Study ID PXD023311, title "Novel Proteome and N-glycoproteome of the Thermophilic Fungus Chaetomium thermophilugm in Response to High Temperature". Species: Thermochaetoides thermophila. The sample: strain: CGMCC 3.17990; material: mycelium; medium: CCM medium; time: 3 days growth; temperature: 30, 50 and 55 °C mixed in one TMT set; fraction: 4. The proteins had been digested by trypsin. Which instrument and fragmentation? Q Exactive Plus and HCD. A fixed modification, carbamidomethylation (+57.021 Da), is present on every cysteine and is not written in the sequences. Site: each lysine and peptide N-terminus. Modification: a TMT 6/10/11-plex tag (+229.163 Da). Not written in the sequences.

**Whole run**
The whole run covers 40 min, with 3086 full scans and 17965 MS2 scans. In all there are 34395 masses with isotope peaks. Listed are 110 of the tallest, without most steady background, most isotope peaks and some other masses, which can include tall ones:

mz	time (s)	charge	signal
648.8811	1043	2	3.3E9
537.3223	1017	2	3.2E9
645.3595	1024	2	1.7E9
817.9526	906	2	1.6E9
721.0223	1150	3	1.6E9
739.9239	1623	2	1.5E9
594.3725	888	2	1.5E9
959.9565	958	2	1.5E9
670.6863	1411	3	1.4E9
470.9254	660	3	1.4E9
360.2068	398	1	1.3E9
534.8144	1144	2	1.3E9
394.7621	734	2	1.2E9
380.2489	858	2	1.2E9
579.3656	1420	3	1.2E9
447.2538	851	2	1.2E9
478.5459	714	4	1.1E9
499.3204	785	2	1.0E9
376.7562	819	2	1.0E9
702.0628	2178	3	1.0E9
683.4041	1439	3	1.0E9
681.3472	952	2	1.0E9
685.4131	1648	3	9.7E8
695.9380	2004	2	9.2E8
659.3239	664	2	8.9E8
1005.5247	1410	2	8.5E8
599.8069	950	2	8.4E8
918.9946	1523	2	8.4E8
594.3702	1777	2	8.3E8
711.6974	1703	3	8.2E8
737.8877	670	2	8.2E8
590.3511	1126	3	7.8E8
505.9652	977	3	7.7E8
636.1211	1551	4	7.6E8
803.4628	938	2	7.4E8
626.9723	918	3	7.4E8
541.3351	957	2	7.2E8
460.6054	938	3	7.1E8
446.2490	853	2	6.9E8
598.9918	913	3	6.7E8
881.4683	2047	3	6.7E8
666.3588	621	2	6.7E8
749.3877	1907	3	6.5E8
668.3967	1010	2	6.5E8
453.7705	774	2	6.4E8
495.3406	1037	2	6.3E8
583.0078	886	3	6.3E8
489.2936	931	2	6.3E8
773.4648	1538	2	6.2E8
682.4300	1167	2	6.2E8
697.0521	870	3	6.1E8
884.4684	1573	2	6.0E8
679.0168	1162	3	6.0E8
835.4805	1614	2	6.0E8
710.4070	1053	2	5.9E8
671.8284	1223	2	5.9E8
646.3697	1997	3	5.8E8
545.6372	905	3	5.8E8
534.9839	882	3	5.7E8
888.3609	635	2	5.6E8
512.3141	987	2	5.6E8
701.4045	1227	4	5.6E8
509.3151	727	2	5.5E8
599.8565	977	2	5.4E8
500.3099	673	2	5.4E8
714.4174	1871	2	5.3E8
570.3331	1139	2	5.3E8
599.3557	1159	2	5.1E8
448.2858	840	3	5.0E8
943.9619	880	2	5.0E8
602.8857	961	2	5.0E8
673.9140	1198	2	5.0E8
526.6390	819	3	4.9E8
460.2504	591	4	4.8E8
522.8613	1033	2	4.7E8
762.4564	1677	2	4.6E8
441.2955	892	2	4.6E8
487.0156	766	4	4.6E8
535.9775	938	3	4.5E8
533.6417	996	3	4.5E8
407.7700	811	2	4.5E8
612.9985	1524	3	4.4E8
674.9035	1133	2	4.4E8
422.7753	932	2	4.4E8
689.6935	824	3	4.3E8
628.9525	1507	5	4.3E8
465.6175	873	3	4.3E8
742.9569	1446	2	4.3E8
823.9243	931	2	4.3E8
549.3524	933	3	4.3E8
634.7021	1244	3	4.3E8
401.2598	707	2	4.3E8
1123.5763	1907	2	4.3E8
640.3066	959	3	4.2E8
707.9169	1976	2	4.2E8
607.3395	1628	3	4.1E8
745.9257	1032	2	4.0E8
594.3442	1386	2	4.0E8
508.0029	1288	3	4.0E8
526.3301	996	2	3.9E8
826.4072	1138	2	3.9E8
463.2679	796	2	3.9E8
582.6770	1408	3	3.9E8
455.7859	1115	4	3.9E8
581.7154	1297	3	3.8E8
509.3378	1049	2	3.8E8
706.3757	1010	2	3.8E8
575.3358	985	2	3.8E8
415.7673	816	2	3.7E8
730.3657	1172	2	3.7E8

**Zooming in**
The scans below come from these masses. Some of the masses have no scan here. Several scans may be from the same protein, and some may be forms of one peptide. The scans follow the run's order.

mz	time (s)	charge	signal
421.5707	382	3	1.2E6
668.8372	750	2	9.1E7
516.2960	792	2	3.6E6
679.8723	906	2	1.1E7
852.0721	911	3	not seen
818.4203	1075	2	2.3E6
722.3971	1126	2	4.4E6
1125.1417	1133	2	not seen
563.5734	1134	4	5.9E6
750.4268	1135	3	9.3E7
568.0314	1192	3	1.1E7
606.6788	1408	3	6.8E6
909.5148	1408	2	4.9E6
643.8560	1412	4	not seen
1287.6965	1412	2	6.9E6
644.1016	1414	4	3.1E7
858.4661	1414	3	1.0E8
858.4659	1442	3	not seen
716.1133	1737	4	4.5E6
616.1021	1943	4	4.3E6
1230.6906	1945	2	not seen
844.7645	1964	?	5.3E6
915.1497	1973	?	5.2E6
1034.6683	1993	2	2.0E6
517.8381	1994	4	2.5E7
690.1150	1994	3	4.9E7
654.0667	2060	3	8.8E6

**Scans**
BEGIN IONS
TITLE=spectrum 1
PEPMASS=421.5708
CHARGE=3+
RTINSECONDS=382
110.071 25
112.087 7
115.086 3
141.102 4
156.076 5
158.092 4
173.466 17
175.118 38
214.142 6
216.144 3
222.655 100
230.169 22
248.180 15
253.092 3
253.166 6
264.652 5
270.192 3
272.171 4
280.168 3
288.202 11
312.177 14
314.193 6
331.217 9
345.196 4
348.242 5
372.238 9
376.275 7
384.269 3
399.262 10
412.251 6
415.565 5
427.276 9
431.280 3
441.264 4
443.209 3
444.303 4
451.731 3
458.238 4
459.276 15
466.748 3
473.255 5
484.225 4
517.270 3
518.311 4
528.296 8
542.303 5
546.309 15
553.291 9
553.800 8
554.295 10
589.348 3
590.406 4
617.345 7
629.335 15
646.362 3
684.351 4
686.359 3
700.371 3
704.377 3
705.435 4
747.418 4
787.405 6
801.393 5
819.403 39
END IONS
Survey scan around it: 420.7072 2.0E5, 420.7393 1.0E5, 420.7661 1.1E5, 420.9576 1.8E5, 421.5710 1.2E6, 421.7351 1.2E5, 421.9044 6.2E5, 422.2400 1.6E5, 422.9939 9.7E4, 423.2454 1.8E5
Rank 1: TQSASDIRR
P(correct): 0.99
Matched peaks: y1 at 175.118, y3 at 444.303, y3^2 at 222.655, y4^2 at 280.168, y5 at 646.362, y8^2 at 466.748, b1 at 331.217, b2 at 459.276, b3 at 546.309, b4 at 617.345, b5 at 704.377, b6 at 819.403, y1-NH3 at 158.092, y2-NH3 at 314.193, y3-NH3 at 427.276, y3-NH3^2 at 214.142, y4-NH3 at 542.303, y5-NH3 at 629.335, y6-NH3 at 700.371, y7-NH3 at 787.405, y8-NH3^2 at 458.238, b2-H2O at 441.264, b3-H2O at 528.296, b6-H2O at 801.393, a2 at 431.280, a3 at 518.311, a4 at 589.348, p-H2O^3 at 415.565, internal-IR at 270.192, immonium R-NH3 at 112.087, cleaved tag at 230.169

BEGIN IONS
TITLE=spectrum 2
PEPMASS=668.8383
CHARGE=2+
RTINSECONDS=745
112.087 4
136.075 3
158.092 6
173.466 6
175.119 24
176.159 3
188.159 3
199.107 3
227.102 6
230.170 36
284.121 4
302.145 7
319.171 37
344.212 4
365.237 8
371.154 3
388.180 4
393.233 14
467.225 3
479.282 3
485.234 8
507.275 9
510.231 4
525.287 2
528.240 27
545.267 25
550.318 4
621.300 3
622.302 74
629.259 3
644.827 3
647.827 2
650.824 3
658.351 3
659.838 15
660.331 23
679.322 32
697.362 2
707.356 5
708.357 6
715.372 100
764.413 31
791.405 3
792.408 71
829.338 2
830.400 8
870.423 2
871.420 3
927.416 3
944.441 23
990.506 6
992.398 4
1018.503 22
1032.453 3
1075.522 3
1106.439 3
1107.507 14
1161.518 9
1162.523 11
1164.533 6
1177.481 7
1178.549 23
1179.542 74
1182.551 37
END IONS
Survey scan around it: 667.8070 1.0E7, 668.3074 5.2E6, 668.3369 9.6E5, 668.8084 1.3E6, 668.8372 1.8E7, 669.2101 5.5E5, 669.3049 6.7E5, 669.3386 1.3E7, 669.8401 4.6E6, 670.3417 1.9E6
Rank 1: YNDGIPEGSR
P(correct): 0.99
Matched peaks: y1 at 175.119, y3 at 319.171, y5 at 545.267, y6 at 658.351, y7 at 715.372, y8 at 830.400, y9 at 944.441, b1 at 393.233, b2 at 507.275, b3 at 622.302, b4 at 679.322, b5 at 792.408, b7 at 1018.503, b8 at 1075.522, y1-NH3 at 158.092, y3-NH3 at 302.145, y5-NH3 at 528.240, y7-H2O at 697.362, y9-NH3 at 927.416, a1 at 365.237, a2 at 479.282, a5 at 764.413, a7 at 990.506, p-H2O^2 at 659.838, internal-PE-CO at 199.107, internal-PE at 227.102, internal-PEG at 284.121, internal-PEGS at 371.154, immonium R-NH3 at 112.087, immonium Y at 136.075, cleaved tag at 230.170

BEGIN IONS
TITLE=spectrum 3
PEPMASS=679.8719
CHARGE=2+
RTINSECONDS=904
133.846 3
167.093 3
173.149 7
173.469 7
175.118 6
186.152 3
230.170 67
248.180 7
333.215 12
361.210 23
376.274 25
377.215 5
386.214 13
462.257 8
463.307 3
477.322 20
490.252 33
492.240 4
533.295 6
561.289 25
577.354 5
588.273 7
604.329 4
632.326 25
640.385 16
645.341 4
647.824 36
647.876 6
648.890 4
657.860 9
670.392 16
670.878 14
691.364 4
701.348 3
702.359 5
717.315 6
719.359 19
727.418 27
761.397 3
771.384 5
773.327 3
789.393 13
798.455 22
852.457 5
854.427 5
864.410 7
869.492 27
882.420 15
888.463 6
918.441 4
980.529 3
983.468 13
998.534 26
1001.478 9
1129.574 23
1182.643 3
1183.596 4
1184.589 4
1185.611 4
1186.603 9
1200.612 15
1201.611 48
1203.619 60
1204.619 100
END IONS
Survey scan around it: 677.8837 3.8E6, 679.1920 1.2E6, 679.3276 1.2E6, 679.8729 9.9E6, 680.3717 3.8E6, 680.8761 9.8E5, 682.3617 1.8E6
Rank 1: MEAASYTK
P(correct): 0.99
Matched peaks: y1 at 376.274, y2 at 477.322, y3 at 640.385, y4 at 727.418, y5 at 798.455, y6 at 869.492, y7 at 998.534, b1 at 361.210, b2 at 490.252, b3 at 561.289, b4 at 632.326, b5 at 719.359, b6 at 882.420, b7 at 983.468, y6-NH3 at 852.457, y7-H2O at 980.529, b5-H2O at 701.348, b6-H2O at 864.410, a1 at 333.215, a2 at 462.257, a3 at 533.295, a4 at 604.329, a5 at 691.364, a6 at 854.427, cleaved tag at 230.170

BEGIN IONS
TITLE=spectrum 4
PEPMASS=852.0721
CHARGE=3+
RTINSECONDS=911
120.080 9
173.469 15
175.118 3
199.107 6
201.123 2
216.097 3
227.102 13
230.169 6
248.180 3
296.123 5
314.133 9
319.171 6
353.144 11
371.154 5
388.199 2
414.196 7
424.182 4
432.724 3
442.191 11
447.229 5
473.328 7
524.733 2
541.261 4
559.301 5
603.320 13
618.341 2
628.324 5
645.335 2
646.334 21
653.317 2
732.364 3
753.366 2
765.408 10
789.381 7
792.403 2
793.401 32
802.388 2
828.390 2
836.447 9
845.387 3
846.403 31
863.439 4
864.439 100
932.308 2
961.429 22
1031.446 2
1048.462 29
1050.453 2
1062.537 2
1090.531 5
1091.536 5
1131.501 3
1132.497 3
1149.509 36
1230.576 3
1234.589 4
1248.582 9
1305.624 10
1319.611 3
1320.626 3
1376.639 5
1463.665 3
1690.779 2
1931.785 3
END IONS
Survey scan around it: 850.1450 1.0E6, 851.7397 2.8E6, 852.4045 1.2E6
Rank 1: GASNSFAPESGAVTSN[Deamidated]GGEGVQGSR with an M+1 precursor
P(correct): 0.90
Matched peaks: y1 at 175.118, y3 at 319.171, y4 at 447.229, y6 at 603.320, y7 at 732.364, y8 at 789.381, y9 at 846.403, y10 at 961.429, y11 at 1048.462, y11^2 at 524.733, y12 at 1149.509, y13 at 1248.582, y14 at 1319.611, y15 at 1376.639, y16 at 1463.665, y18^2 at 845.387, b4 at 559.301, b5 at 646.334, b6 at 793.401, b7 at 864.439, b9 at 1090.531, b11 at 1234.589, b12 at 1305.624, y9-H2O at 828.390, y12-H2O at 1131.501, y13-H2O at 1230.576, b5-H2O at 628.324, b16-NH3 at 1690.779, a5 at 618.341, a6 at 765.408, a7 at 836.447, a9 at 1062.537, internal-PE-CO at 199.107, internal-VT at 201.123, internal-SGA at 216.097, internal-PE at 227.102, internal-PES-H2O at 296.123, internal-PES at 314.133, internal-PESG at 371.154, internal-EGVQ at 414.196, internal-PESGA at 442.191, internal-PESGAV at 541.261, immonium F at 120.080, cleaved tag at 230.169, b9 isotope at 1091.536, y12-H2O isotope at 1132.497, y14 isotope at 1320.626

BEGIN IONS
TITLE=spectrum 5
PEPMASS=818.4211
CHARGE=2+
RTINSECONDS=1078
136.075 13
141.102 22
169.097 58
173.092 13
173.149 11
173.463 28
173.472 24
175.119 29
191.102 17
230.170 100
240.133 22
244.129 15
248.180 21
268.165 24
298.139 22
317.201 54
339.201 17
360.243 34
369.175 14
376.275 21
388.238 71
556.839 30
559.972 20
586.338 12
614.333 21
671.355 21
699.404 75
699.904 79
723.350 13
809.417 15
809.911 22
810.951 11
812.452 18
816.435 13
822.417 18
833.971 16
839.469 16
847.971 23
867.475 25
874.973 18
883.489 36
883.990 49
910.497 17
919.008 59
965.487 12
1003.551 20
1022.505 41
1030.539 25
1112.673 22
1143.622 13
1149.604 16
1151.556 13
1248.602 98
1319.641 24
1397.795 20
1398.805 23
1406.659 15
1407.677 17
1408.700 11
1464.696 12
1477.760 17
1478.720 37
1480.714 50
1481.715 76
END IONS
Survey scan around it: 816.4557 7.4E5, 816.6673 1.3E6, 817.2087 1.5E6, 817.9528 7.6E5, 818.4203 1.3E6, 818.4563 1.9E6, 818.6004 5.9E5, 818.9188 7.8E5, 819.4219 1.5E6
Rank 1: SAPQ[Deamidated]GPVYLCASR
P(correct): 0.99
Matched peaks: y1 at 175.119, y8 at 965.487, y9 at 1022.505, y10 at 1151.556, y11 at 1248.602, y12 at 1319.641, b1 at 317.201, b2 at 388.238, b4 at 614.333, b5 at 671.355, b7 at 867.475, b8 at 1030.539, b9 at 1143.622, a2 at 360.243, a4 at 586.338, p-H2O^2 at 809.417, p-NH3^2 at 809.911, internal-APQ[Deamidated] at 298.139, immonium Y at 136.075, cleaved tag at 230.170

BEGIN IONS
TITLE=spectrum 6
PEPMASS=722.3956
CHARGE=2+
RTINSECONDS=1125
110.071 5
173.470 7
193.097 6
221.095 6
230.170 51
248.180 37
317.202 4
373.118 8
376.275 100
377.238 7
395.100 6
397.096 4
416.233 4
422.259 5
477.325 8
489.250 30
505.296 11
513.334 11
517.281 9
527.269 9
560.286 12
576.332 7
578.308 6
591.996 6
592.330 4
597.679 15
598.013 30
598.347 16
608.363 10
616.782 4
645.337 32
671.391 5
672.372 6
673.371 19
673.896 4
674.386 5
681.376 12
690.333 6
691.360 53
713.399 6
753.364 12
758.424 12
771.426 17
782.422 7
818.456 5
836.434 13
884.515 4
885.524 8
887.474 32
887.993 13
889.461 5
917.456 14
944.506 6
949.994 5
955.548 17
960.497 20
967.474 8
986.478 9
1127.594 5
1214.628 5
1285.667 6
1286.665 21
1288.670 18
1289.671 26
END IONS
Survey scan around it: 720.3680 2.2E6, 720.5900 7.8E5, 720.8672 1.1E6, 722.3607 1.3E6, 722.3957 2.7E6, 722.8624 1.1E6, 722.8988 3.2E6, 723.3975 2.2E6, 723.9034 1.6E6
Rank 1: SGDAIYMTK
P(correct): 0.99
Matched peaks: y1 at 376.275, y2 at 477.325, y3 at 608.363, y4 at 771.426, y5 at 884.515, y6 at 955.548, y8 at 1127.594, b1 at 317.202, b3 at 489.250, b4 at 560.286, b5 at 673.371, b6 at 836.434, b7 at 967.474, p-H2O^2 at 713.399, cleaved tag at 230.170

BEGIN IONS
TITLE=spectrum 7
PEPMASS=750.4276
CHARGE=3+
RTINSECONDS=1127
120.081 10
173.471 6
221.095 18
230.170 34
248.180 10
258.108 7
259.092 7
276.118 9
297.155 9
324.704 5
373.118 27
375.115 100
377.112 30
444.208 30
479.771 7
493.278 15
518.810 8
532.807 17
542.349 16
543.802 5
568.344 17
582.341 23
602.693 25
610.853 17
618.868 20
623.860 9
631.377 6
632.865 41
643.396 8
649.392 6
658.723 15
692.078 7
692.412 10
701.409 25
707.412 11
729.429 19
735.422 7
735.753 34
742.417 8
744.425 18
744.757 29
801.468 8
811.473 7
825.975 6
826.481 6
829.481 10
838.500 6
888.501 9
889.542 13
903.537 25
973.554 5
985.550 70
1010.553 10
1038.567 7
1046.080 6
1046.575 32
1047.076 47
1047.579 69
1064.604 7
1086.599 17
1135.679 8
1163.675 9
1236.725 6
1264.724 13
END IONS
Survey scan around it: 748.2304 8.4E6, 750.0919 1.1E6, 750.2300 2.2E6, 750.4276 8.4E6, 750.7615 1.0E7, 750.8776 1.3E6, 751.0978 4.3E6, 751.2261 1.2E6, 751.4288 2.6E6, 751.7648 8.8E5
Rank 1: YVRPTFAVTPSKPAQE
P(correct): 0.99
Matched peaks: y2 at 276.118, y4 at 444.208, y5 at 801.468, y6 at 888.501, y7 at 985.550, y7^2 at 493.278, y8 at 1086.599, y8^2 at 543.802, b3^2 at 324.704, b7 at 1064.604, b7^2 at 532.807, b8 at 1163.675, b8^2 at 582.341, b9 at 1264.724, b9^2 at 632.865, b12^2 at 903.537, y2-H2O at 258.108, y2-NH3 at 259.092, b3-NH3 at 631.377, b5-NH3 at 829.481, b7-NH3 at 1047.579, b9-H2O^2 at 623.860, a8 at 1135.679, a9 at 1236.725, p-H2O^3 at 744.425, p-NH3^3 at 744.757, internal-PAQ at 297.155, internal-PSK at 542.349, internal-TPSK at 643.396, internal-PSKPAQ at 838.500, immonium F at 120.081, cleaved tag at 230.170

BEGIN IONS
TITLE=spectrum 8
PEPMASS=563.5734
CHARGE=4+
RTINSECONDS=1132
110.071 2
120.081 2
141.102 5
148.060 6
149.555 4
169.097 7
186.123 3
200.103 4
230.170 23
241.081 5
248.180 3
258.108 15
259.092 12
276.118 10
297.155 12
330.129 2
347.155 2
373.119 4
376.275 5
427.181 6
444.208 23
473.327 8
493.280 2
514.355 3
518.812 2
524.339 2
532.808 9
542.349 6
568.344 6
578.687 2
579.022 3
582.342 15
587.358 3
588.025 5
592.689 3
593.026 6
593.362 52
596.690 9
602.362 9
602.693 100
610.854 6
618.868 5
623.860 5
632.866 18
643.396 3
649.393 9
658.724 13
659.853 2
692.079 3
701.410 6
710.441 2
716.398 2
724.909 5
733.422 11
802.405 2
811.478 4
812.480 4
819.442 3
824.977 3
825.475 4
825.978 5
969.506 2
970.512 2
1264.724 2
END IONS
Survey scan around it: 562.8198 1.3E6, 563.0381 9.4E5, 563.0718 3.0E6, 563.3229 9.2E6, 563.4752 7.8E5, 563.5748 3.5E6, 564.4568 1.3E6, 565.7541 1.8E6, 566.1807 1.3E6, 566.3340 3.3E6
Rank 1: YVRPTFAVTPSKPAQE with an M+2 precursor
P(correct): 0.99
Matched peaks: y1 at 148.060, y2 at 276.118, y3 at 347.155, y4 at 444.208, y7^2 at 493.280, b7^2 at 532.808, b8^2 at 582.342, b9 at 1264.724, b9^2 at 632.866, b11^2 at 724.909, b12^3 at 602.693, b14^3 at 658.724, b15^3 at 701.410, y2-H2O at 258.108, y2-NH3 at 259.092, y3-NH3 at 330.129, y4-NH3 at 427.181, b9-H2O^2 at 623.860, b11-NH3^2 at 716.398, internal-PA-CO at 141.102, internal-PA at 169.097, internal-AQ at 200.103, internal-PAQ at 297.155, internal-PSK-H2O at 524.339, internal-PSK at 542.349, internal-TPSK at 643.396, internal-PSKPA at 710.441, immonium F at 120.081, cleaved tag at 230.170

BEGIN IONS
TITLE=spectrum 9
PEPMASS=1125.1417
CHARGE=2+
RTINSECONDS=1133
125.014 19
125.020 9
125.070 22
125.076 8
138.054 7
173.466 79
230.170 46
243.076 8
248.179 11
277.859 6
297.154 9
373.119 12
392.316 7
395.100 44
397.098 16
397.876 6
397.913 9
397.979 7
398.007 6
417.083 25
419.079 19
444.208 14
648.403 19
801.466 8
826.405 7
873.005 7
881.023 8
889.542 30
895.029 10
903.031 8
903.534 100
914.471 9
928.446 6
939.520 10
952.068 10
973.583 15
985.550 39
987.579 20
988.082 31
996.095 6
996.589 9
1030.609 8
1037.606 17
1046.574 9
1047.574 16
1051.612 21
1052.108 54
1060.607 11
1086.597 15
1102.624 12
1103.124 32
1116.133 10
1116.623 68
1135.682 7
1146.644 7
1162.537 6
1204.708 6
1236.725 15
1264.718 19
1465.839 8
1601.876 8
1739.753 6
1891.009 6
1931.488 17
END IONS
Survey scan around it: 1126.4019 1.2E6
The same neutral mass as scan 7, in a different charge state and at about the same time. Recurring here: that scan's b9, b12^2, y4, y5, y7 and y8.
Rank 1: YVRPTFAVTPSKPAQE
P(correct): 0.98
Matched peaks: y4 at 444.208, y5 at 801.466, y7 at 985.550, y8 at 1086.597, y13 at 1601.876, b3 at 648.403, b9 at 1264.718, b12^2 at 903.534, b13^2 at 952.068, b14^2 at 987.579, b15^2 at 1051.612, b7-NH3 at 1047.574, b8-NH3 at 1146.644, b12-NH3^2 at 895.029, a9 at 1236.725, p-H2O^2 at 1116.133, p-NH3^2 at 1116.623, internal-PAQ at 297.154, cleaved tag at 230.170, b14^2 isotope at 988.082

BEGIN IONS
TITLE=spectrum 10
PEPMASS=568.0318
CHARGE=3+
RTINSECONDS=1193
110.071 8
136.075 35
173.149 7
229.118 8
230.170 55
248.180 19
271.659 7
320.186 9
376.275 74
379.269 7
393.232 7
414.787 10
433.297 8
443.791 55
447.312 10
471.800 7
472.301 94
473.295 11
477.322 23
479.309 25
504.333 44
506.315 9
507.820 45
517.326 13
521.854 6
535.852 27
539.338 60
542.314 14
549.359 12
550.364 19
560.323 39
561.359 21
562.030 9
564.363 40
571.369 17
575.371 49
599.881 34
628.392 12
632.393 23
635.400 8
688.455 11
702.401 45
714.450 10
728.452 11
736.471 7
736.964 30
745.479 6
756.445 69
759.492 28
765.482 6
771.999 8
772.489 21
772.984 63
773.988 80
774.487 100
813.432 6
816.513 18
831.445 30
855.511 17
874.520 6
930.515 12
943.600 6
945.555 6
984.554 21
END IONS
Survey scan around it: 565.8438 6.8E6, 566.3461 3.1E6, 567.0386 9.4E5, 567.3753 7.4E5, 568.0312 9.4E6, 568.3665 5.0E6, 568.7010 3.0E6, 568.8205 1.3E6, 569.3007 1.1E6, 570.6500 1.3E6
Rank 1: no reliable match

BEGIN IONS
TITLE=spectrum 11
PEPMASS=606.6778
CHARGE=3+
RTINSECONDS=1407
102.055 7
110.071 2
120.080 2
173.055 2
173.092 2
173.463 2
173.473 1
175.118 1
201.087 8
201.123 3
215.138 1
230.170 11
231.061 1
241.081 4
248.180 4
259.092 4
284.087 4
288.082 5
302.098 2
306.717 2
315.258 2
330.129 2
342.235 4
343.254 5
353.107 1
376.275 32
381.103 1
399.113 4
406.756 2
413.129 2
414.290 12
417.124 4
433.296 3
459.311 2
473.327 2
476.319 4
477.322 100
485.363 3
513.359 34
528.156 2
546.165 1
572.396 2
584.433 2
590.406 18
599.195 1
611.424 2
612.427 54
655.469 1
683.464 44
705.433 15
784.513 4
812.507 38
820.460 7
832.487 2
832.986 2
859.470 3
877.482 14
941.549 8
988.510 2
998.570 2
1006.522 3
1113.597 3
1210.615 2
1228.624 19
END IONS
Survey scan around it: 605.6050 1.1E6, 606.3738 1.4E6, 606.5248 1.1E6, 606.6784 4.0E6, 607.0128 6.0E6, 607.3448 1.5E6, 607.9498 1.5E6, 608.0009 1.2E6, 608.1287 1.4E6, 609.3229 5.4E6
Rank 1: IAVVAEEGDDITK
P(correct): 0.99
Matched peaks: y1 at 376.275, y2 at 477.322, y3 at 590.406, y4 at 705.433, y5 at 820.460, y6 at 877.482, y7 at 1006.522, b1 at 343.254, b2 at 414.290, b3 at 513.359, b4 at 612.427, b5 at 683.464, b6 at 812.507, b7 at 941.549, b8 at 998.570, b9 at 1113.597, b10 at 1228.624, y2-H2O at 459.311, y3-H2O at 572.396, y6-H2O at 859.470, y7-H2O at 988.510, b10-H2O at 1210.615, a1 at 315.258, a3 at 485.363, a4 at 584.433, a5 at 655.469, a6 at 784.513, internal-GD at 173.055, internal-AE-CO at 173.092, internal-AE at 201.087, internal-IT at 215.138, internal-DD at 231.061, internal-EE-H2O at 241.081, internal-EE at 259.092, internal-EGD-H2O at 284.087, internal-GDD at 288.082, internal-EGD at 302.098, internal-AEE at 330.129, internal-EGDD at 417.124, immonium E at 102.055, cleaved tag at 230.170

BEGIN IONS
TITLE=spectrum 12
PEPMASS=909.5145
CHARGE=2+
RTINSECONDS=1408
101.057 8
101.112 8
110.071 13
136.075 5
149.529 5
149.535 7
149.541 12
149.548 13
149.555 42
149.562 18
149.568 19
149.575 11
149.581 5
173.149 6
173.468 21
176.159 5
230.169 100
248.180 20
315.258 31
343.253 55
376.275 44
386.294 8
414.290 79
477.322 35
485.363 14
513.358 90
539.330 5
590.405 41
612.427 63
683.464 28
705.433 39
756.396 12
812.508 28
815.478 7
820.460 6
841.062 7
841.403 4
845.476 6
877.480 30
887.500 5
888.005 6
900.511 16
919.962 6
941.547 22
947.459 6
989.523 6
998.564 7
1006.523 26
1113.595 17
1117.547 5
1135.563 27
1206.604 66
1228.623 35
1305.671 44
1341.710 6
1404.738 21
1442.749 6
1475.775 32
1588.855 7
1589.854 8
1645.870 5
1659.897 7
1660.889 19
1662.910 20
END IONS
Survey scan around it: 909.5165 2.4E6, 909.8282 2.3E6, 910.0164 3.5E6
The same neutral mass as scan 11, at another charge and at about the same time. Recurring here: that scan's b10, y1, y2, y3, y4, y5, y6 and y7.
Rank 1: IAVVAEEGDDITK
P(correct): 0.99
Matched peaks: y1 at 376.275, y2 at 477.322, y3 at 590.405, y4 at 705.433, y5 at 820.460, y6 at 877.480, y7 at 1006.523, y8 at 1135.563, y9 at 1206.604, y10 at 1305.671, y11 at 1404.738, y12 at 1475.775, b1 at 343.253, b2 at 414.290, b3 at 513.358, b4 at 612.427, b5 at 683.464, b6 at 812.508, b7 at 941.547, b8 at 998.564, b9 at 1113.595, b10 at 1228.623, b11 at 1341.710, b12 at 1442.749, y8-H2O at 1117.547, a1 at 315.258, a2 at 386.294, a3 at 485.363, p-H2O^2 at 900.511, cleaved tag at 230.169

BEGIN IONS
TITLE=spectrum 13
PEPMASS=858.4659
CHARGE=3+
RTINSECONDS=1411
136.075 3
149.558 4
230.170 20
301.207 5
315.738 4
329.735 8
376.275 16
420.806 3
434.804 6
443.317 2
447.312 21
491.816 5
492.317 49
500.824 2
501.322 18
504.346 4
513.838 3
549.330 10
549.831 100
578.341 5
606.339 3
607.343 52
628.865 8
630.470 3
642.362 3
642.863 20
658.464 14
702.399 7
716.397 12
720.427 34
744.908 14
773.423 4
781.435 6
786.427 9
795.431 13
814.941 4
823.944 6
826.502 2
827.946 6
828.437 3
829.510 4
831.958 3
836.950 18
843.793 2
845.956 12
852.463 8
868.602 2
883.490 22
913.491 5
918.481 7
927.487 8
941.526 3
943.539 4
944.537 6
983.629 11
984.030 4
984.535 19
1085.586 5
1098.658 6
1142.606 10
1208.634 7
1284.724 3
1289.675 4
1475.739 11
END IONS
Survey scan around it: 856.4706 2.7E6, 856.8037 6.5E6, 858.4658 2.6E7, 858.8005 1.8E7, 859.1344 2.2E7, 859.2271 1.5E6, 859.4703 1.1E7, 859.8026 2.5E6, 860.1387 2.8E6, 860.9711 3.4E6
Rank 1: AKPLDN[Deamidated]GEFGTTYLCAK
P(correct): 0.99
Matched peaks: y1 at 376.275, y2 at 447.312, y3 at 607.343, y4 at 720.427, y5 at 883.490, y6 at 984.535, y7 at 1085.586, y8 at 1142.606, y9 at 1289.675, y11 at 1475.739, b1 at 301.207, b2 at 658.464, b2^2 at 329.735, b4 at 868.602, b4^2 at 434.804, b5 at 983.629, b5^2 at 492.317, b6 at 1098.658, b6^2 at 549.831, b7^2 at 578.341, b8 at 1284.724, b8^2 at 642.863, b9^2 at 716.397, b10^2 at 744.908, b11^2 at 795.431, b12^2 at 845.956, b13^2 at 927.487, b14^2 at 984.030, b11-H2O^2 at 786.427, b12-H2O^2 at 836.950, b13-H2O^2 at 918.481, a2 at 630.470, p-H2O^3 at 852.463, immonium Y at 136.075, cleaved tag at 230.170

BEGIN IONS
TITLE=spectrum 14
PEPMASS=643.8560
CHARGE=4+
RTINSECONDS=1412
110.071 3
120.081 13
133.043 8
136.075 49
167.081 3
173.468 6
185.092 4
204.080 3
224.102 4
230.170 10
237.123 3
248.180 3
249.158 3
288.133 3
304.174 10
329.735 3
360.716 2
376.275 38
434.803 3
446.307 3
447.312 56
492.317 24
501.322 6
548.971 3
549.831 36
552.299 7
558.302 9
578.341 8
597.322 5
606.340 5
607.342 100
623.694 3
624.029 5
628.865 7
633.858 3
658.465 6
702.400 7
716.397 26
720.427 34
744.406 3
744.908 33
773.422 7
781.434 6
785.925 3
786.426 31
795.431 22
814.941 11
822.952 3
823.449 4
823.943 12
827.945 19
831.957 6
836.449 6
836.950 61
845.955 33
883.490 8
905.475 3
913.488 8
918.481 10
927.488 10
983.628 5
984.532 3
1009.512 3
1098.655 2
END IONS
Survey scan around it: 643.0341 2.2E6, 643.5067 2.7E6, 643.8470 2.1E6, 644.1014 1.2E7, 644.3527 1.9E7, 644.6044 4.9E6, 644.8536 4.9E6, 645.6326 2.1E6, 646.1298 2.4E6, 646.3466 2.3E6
Relative to scan 13, this peptide measures about 0.98 Da lighter. Recurring here: scan 13's b5, b5^2, y1, y2, y3, y4, y5 and y6.
Rank 1: AKPLDNGEFGTTYLCAK
P(correct): 0.99
Matched peaks: y1 at 376.275, y2 at 447.312, y3 at 607.342, y3^2 at 304.174, y4 at 720.427, y4^2 at 360.716, y5 at 883.490, y6 at 984.532, b2 at 658.465, b2^2 at 329.735, b4^2 at 434.803, b5 at 983.628, b5^2 at 492.317, b8-NH3^2 at 633.858, b11-H2O^2 at 785.925, b11-NH3^2 at 786.426, b12-H2O^2 at 836.449, b12-NH3^2 at 836.950, b13-NH3^2 at 918.481, immonium F at 120.081, immonium C(cam) at 133.043, immonium Y at 136.075, cleaved tag at 230.170

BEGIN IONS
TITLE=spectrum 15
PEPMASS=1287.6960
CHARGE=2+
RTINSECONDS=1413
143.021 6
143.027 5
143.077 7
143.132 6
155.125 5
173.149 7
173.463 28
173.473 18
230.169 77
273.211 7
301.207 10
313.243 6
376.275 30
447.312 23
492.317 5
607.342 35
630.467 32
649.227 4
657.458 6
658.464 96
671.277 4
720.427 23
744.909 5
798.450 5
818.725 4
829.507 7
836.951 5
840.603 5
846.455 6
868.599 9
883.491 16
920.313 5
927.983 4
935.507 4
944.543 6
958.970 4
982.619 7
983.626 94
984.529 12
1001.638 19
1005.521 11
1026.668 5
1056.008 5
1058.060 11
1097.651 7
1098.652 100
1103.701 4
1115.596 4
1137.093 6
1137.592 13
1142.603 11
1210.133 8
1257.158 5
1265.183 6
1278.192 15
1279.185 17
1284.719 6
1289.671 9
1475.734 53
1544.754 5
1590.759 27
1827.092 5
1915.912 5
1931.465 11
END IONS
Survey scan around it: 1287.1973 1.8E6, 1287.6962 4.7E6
Rank 1: AKPLDN[Deamidated]GEFGTTYLCAK with an M+1 precursor
P(correct): 0.90
Matched peaks: y1 at 376.275, y2 at 447.312, y3 at 607.342, y4 at 720.427, y5 at 883.491, y6 at 984.529, y8 at 1142.603, y9 at 1289.671, y11 at 1475.734, y12 at 1590.759, y15 at 1915.912, y16^2 at 1137.093, b1 at 301.207, b2 at 658.464, b4 at 868.599, b5 at 983.626, b6 at 1098.652, b8 at 1284.719, b10^2 at 744.909, b12-H2O^2 at 836.951, a1 at 273.211, a2 at 630.467, a4 at 840.603, p-H2O^2 at 1278.192, cleaved tag at 230.169, y16^2 isotope at 1137.592

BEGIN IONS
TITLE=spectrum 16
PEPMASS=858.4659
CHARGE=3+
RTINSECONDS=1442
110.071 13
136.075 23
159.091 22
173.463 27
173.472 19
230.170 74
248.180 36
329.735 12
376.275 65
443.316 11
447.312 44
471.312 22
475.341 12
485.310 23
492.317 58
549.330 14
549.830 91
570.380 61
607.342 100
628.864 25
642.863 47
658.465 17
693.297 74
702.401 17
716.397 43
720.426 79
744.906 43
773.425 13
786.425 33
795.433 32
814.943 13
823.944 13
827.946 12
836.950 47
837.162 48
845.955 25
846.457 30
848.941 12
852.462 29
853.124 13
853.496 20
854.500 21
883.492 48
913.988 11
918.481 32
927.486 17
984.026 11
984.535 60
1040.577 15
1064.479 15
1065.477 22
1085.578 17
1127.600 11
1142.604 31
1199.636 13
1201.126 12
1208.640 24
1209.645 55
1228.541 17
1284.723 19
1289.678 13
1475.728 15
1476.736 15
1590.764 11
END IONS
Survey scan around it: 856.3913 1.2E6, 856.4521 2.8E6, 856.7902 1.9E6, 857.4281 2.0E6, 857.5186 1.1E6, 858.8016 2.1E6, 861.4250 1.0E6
The same precursor as scan 13. The peaks in common include scan 13's y3, y4, y5, y6, y7, y8, y9 and y11.
Rank 1: AKPLDN[Deamidated]GEFGTTYLCAK
P(correct): 0.99
Matched peaks: y1 at 376.275, y2 at 447.312, y3 at 607.342, y4 at 720.426, y5 at 883.492, y6 at 984.535, y7 at 1085.578, y8 at 1142.604, y9 at 1289.678, y11 at 1475.728, y12 at 1590.764, b2 at 658.465, b2^2 at 329.735, b5^2 at 492.317, b6^2 at 549.830, b8 at 1284.723, b8^2 at 642.863, b9^2 at 716.397, b10^2 at 744.906, b11^2 at 795.433, b12^2 at 845.955, b13^2 at 927.486, b14^2 at 984.026, b11-H2O^2 at 786.425, b12-H2O^2 at 836.950, b13-H2O^2 at 918.481, p-H2O^3 at 852.462, immonium Y at 136.075, cleaved tag at 230.170, b12^2 isotope at 846.457, y11 isotope at 1476.736

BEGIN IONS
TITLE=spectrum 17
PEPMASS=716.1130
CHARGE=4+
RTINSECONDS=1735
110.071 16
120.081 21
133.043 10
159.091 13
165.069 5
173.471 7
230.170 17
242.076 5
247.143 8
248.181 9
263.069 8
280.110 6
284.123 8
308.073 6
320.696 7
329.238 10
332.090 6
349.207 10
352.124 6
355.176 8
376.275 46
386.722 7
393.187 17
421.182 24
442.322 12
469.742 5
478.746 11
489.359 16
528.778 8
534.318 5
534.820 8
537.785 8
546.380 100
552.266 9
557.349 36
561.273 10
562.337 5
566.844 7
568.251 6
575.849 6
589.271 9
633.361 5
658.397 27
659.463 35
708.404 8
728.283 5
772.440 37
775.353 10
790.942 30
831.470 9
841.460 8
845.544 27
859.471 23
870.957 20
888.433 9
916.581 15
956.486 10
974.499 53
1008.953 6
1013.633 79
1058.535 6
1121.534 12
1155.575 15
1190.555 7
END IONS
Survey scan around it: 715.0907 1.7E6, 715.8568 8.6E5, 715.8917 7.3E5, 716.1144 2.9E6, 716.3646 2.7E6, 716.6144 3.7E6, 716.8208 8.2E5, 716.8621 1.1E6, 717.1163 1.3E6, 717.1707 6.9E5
Rank 1: VLDTGGSDM[Oxidation]CFPADHPAWLGLK
P(correct): 0.99
Matched peaks: y1 at 376.275, y2 at 489.359, y3 at 546.380, y4 at 659.463, y5 at 845.544, y6 at 916.581, y7 at 1013.633, y8^2 at 575.849, y9^2 at 633.361, y12^2 at 790.942, y13^2 at 870.957, b1 at 329.238, b2 at 442.322, b3 at 557.349, b4 at 658.397, b6 at 772.440, b7 at 859.471, b8 at 974.499, b9 at 1121.534, b17^2 at 1008.953, y11-H2O^2 at 708.404, b7-H2O at 841.460, b8-H2O at 956.486, a7 at 831.470, internal-DM[Oxidation] at 263.069, internal-PAD at 284.123, internal-M[Oxidation]C at 308.073, internal-PAW at 355.176, internal-PADH at 421.182, internal-PADHPA at 589.271, immonium H at 110.071, immonium F at 120.081, immonium C(cam) at 133.043, immonium W at 159.091, cleaved tag at 230.170

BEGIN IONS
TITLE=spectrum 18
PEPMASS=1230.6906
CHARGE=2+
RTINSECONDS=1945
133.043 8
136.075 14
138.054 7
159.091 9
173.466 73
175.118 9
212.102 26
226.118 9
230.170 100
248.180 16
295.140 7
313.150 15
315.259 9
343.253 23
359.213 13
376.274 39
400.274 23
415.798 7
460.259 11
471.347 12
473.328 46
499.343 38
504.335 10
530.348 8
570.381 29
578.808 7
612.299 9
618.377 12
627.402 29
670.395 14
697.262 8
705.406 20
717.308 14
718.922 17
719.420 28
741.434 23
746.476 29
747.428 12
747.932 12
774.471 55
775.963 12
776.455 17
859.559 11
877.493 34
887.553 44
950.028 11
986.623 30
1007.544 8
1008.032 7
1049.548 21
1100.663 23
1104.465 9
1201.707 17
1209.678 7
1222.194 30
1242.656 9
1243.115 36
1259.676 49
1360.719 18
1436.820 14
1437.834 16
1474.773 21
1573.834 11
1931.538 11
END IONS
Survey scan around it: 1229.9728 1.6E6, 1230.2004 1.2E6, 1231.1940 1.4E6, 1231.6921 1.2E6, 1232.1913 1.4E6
Rank 1: LGVAGFIVNTPLGDTASNQK
P(correct): 0.99
Matched peaks: y1 at 376.274, y2 at 504.335, y3 at 618.377, y4 at 705.406, y6 at 877.493, y8 at 1049.548, y10 at 1259.676, y11 at 1360.719, y12 at 1474.773, y13 at 1573.834, b1 at 343.253, b2 at 400.274, b3 at 499.343, b4 at 570.381, b5 at 627.402, b6 at 774.471, b7 at 887.553, b8 at 986.623, b9 at 1100.663, b10 at 1201.707, y10-NH3 at 1242.656, a1 at 315.259, a3 at 471.347, a6 at 746.476, a7 at 859.559, p-NH3^2 at 1222.194, internal-NTP-H2O at 295.140, internal-NTP at 313.150, cleaved tag at 230.170

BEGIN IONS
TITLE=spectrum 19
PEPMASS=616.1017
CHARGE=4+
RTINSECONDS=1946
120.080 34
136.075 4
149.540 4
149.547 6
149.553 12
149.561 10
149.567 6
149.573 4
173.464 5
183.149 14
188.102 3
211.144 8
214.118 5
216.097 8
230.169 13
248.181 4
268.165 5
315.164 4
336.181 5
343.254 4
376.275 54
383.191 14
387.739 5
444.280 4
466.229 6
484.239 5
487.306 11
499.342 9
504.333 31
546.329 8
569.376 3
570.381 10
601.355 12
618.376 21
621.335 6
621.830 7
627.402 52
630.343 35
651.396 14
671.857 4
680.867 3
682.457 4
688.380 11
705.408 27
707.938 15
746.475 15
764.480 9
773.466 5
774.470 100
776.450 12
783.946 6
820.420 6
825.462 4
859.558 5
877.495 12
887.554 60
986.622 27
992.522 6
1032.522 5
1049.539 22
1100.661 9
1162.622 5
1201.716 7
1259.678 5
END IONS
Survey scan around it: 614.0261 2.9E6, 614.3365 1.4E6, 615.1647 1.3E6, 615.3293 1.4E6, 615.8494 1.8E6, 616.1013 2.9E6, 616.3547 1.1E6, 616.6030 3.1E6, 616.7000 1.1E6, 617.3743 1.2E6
Rank 1: LGVAGFIVNTPLGDTASNQK with an M+1 precursor
P(correct): 0.99
Matched peaks: y1 at 376.275, y2 at 504.333, y3 at 618.376, y4 at 705.408, y5 at 776.450, y6 at 877.495, y7 at 992.522, y8 at 1049.539, y9 at 1162.622, y10 at 1259.678, y10^2 at 630.343, y11^2 at 680.867, b1 at 343.254, b3 at 499.342, b4 at 570.381, b5 at 627.402, b6 at 774.470, b7 at 887.554, b8 at 986.622, b9 at 1100.661, b10 at 1201.716, y2-NH3 at 487.306, y3-NH3 at 601.355, y4-NH3 at 688.380, y8-NH3 at 1032.522, y10-H2O^2 at 621.335, y10-NH3^2 at 621.830, y11-H2O^2 at 671.857, a6 at 746.475, a7 at 859.558, internal-PL-CO at 183.149, internal-NT-CO at 188.102, internal-PL at 211.144, internal-VN at 214.118, internal-NT at 216.097, internal-PLG at 268.165, internal-VNT at 315.164, internal-PLGD at 383.191, internal-PLGDT at 484.239, immonium F at 120.080, cleaved tag at 230.169

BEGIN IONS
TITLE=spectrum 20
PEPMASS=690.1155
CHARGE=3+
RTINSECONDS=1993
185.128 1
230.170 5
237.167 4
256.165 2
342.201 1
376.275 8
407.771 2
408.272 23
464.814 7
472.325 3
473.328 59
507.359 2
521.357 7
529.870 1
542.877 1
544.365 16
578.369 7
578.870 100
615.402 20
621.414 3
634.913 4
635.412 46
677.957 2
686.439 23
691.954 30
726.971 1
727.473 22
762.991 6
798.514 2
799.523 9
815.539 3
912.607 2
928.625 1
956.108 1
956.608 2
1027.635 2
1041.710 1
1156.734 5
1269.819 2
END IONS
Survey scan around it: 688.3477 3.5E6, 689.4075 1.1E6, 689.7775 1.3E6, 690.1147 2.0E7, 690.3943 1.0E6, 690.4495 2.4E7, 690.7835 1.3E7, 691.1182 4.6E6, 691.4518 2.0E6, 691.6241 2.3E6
Rank 1: KIDIIDILAAAPK
P(correct): 0.99
Matched peaks: y1 at 376.275, y2 at 473.328, y2^2 at 237.167, y3 at 544.365, y4 at 615.402, y5 at 686.439, y6 at 799.523, y7 at 912.607, y8 at 1027.635, b3 at 815.539, b3^2 at 408.272, b4 at 928.625, b4^2 at 464.814, b5 at 1041.710, b5^2 at 521.357, b6 at 1156.734, b6^2 at 578.870, b7 at 1269.819, b7^2 at 635.412, b8^2 at 691.954, b9^2 at 727.473, b10^2 at 762.991, b11^2 at 798.514, internal-LA at 185.128, internal-LAA at 256.165, internal-IDI at 342.201, cleaved tag at 230.170

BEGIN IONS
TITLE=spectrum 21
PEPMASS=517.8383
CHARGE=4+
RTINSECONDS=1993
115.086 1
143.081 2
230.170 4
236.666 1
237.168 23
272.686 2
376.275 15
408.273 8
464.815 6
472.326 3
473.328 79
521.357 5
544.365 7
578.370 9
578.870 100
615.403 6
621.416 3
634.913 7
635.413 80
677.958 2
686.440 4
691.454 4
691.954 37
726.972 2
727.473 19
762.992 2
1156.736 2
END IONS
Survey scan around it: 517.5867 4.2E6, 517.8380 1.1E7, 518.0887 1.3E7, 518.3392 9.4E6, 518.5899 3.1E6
Same neutral mass as scan 20, in a different charge state and at about the same time. Recurring here: that scan's b9^2, b10^2, y1, y2, y2^2, y3, y4 and y5.
Rank 1: KIDIIDILAAAPK
P(correct): 0.99
Matched peaks: y1 at 376.275, y2 at 473.328, y2^2 at 237.168, y3 at 544.365, y3^2 at 272.686, y4 at 615.403, y5 at 686.440, b3^2 at 408.273, b4^2 at 464.815, b5^2 at 521.357, b6 at 1156.736, b6^2 at 578.870, b7^2 at 635.413, b8^2 at 691.954, b9^2 at 727.473, b10^2 at 762.992, internal-AA-CO at 115.086, internal-AA at 143.081, cleaved tag at 230.170

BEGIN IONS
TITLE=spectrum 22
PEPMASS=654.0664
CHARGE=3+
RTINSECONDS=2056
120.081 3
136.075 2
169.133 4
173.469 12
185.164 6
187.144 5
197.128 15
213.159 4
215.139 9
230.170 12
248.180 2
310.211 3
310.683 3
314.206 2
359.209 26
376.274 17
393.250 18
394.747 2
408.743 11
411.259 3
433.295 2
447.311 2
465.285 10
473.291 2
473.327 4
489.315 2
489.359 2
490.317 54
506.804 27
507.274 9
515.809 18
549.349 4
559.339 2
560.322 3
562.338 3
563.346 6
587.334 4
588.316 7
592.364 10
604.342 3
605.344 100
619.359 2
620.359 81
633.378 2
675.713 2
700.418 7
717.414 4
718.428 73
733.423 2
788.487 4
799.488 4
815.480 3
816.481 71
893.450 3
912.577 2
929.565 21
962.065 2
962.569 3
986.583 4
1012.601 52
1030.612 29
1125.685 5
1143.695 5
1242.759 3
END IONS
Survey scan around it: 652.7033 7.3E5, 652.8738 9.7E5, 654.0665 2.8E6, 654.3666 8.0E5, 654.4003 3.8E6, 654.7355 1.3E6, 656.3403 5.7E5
Rank 1: YNIPVLTIVLN[Deamidated]NK
P(correct): 0.90
Matched peaks: y1 at 376.274, y2 at 490.317, y3 at 605.344, y4 at 718.428, b2 at 507.274, b3 at 620.359, b4 at 717.414, b5 at 816.481, b6 at 929.565, b7 at 1030.612, b8 at 1143.695, b9 at 1242.759, y2-NH3 at 473.291, y3-H2O at 587.334, y3-NH3 at 588.316, y4-H2O at 700.418, b7-H2O at 1012.601, b8-H2O at 1125.685, a3 at 592.364, a5 at 788.487, internal-PV-CO at 169.133, internal-VL-CO at 185.164, internal-LT-CO at 187.144, internal-PV at 197.128, internal-VL at 213.159, internal-LT at 215.139, internal-IPV at 310.211, internal-VLT at 314.206, internal-PVLT at 411.259, immonium Y at 136.075, cleaved tag at 230.170

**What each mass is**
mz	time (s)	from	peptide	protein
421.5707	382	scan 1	TQSASDIRR	Uncharacterized protein (G0S898)
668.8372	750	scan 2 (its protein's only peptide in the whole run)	YNDGIPEGSR	NADP-dependent oxidoreductase domain-containing protein (G0SI00) (rests on one peptide)
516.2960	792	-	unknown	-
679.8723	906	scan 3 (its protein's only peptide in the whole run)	MEAASYTK	UTR4 (rests on one peptide)
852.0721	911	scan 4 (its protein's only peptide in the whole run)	GASNSFAPESGAVTSN[Deamidated]GGEGVQGSR with an M+1 precursor	Uncharacterized protein (G0S8Z4) (rests on one peptide)
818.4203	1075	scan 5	SAPQ[Deamidated]GPVYLCASR	Putative thiamin pyrophosphate binding protein (G0S3I7)
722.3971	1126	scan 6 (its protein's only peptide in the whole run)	SGDAIYMTK	mRNA N(6)-methyladenine demethylase (G0SAC9) (rests on one peptide)
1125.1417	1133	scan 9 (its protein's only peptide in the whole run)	YVRPTFAVTPSKPAQE	NADH dehydrogenase [ubiquinone] 1 alpha subcomplex subunit 13 (G0SB83) (rests on one peptide)
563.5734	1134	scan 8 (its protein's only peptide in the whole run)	YVRPTFAVTPSKPAQE with an M+2 precursor	NADH dehydrogenase [ubiquinone] 1 alpha subcomplex subunit 13 (G0SB83) (rests on one peptide)
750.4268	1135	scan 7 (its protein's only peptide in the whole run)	YVRPTFAVTPSKPAQE	NADH dehydrogenase [ubiquinone] 1 alpha subcomplex subunit 13 (G0SB83) (rests on one peptide)
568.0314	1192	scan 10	unknown	-
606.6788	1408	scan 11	IAVVAEEGDDITK	CTHT_0025050
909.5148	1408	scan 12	IAVVAEEGDDITK	CTHT_0025050
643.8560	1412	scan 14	AKPLDNGEFGTTYLCAK	Putative thiamin pyrophosphate binding protein (G0S3I7)
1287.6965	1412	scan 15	AKPLDN[Deamidated]GEFGTTYLCAK with an M+1 precursor	Putative thiamin pyrophosphate binding protein (G0S3I7)
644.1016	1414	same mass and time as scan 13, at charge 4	AKPLDN[Deamidated]GEFGTTYLCAK	Putative thiamin pyrophosphate binding protein (G0S3I7)
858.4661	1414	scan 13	AKPLDN[Deamidated]GEFGTTYLCAK	Putative thiamin pyrophosphate binding protein (G0S3I7)
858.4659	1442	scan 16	AKPLDN[Deamidated]GEFGTTYLCAK	Putative thiamin pyrophosphate binding protein (G0S3I7)
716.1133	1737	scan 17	VLDTGGSDM[Oxidation]CFPADHPAWLGLK	Putative thiamin pyrophosphate binding protein (G0S3I7)
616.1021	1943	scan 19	LGVAGFIVNTPLGDTASNQK with an M+1 precursor	Uncharacterized protein (G0S898)
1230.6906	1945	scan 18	LGVAGFIVNTPLGDTASNQK	Uncharacterized protein (G0S898)
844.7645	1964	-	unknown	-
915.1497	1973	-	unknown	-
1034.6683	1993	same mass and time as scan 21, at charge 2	KIDIIDILAAAPK	CTHT_0025050
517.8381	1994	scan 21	KIDIIDILAAAPK	CTHT_0025050
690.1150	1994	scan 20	KIDIIDILAAAPK	CTHT_0025050
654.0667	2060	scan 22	YNIPVLTIVLN[Deamidated]NK	Putative thiamin pyrophosphate binding protein (G0S3I7)

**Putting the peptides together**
- Scans 1, 18 and 19: 2 peptides of Uncharacterized protein (CTHT_0038060, G0S898, Chaetomium thermophilum). These scans cover residues 342-361 and 430-438 of its 460 residues.
- Scans 5, 13, 14, 15, 16, 17 and 22: 4 peptides of Putative thiamin pyrophosphate binding protein (CTHT_0021400, G0S3I7, Chaetomium thermophilum). These scans cover residues 275-287, 359-380, 490-506 and 601-613 of its 699 residues.
- Scans 11, 12, 20 and 21: 2 peptides of Pyruvate dehydrogenase complex protein X component, mitochondrial (CTHT_0025050, G0S5Q0, Chaetomium thermophilum). These scans cover residues 109-121 and 375-387 of its 442 residues.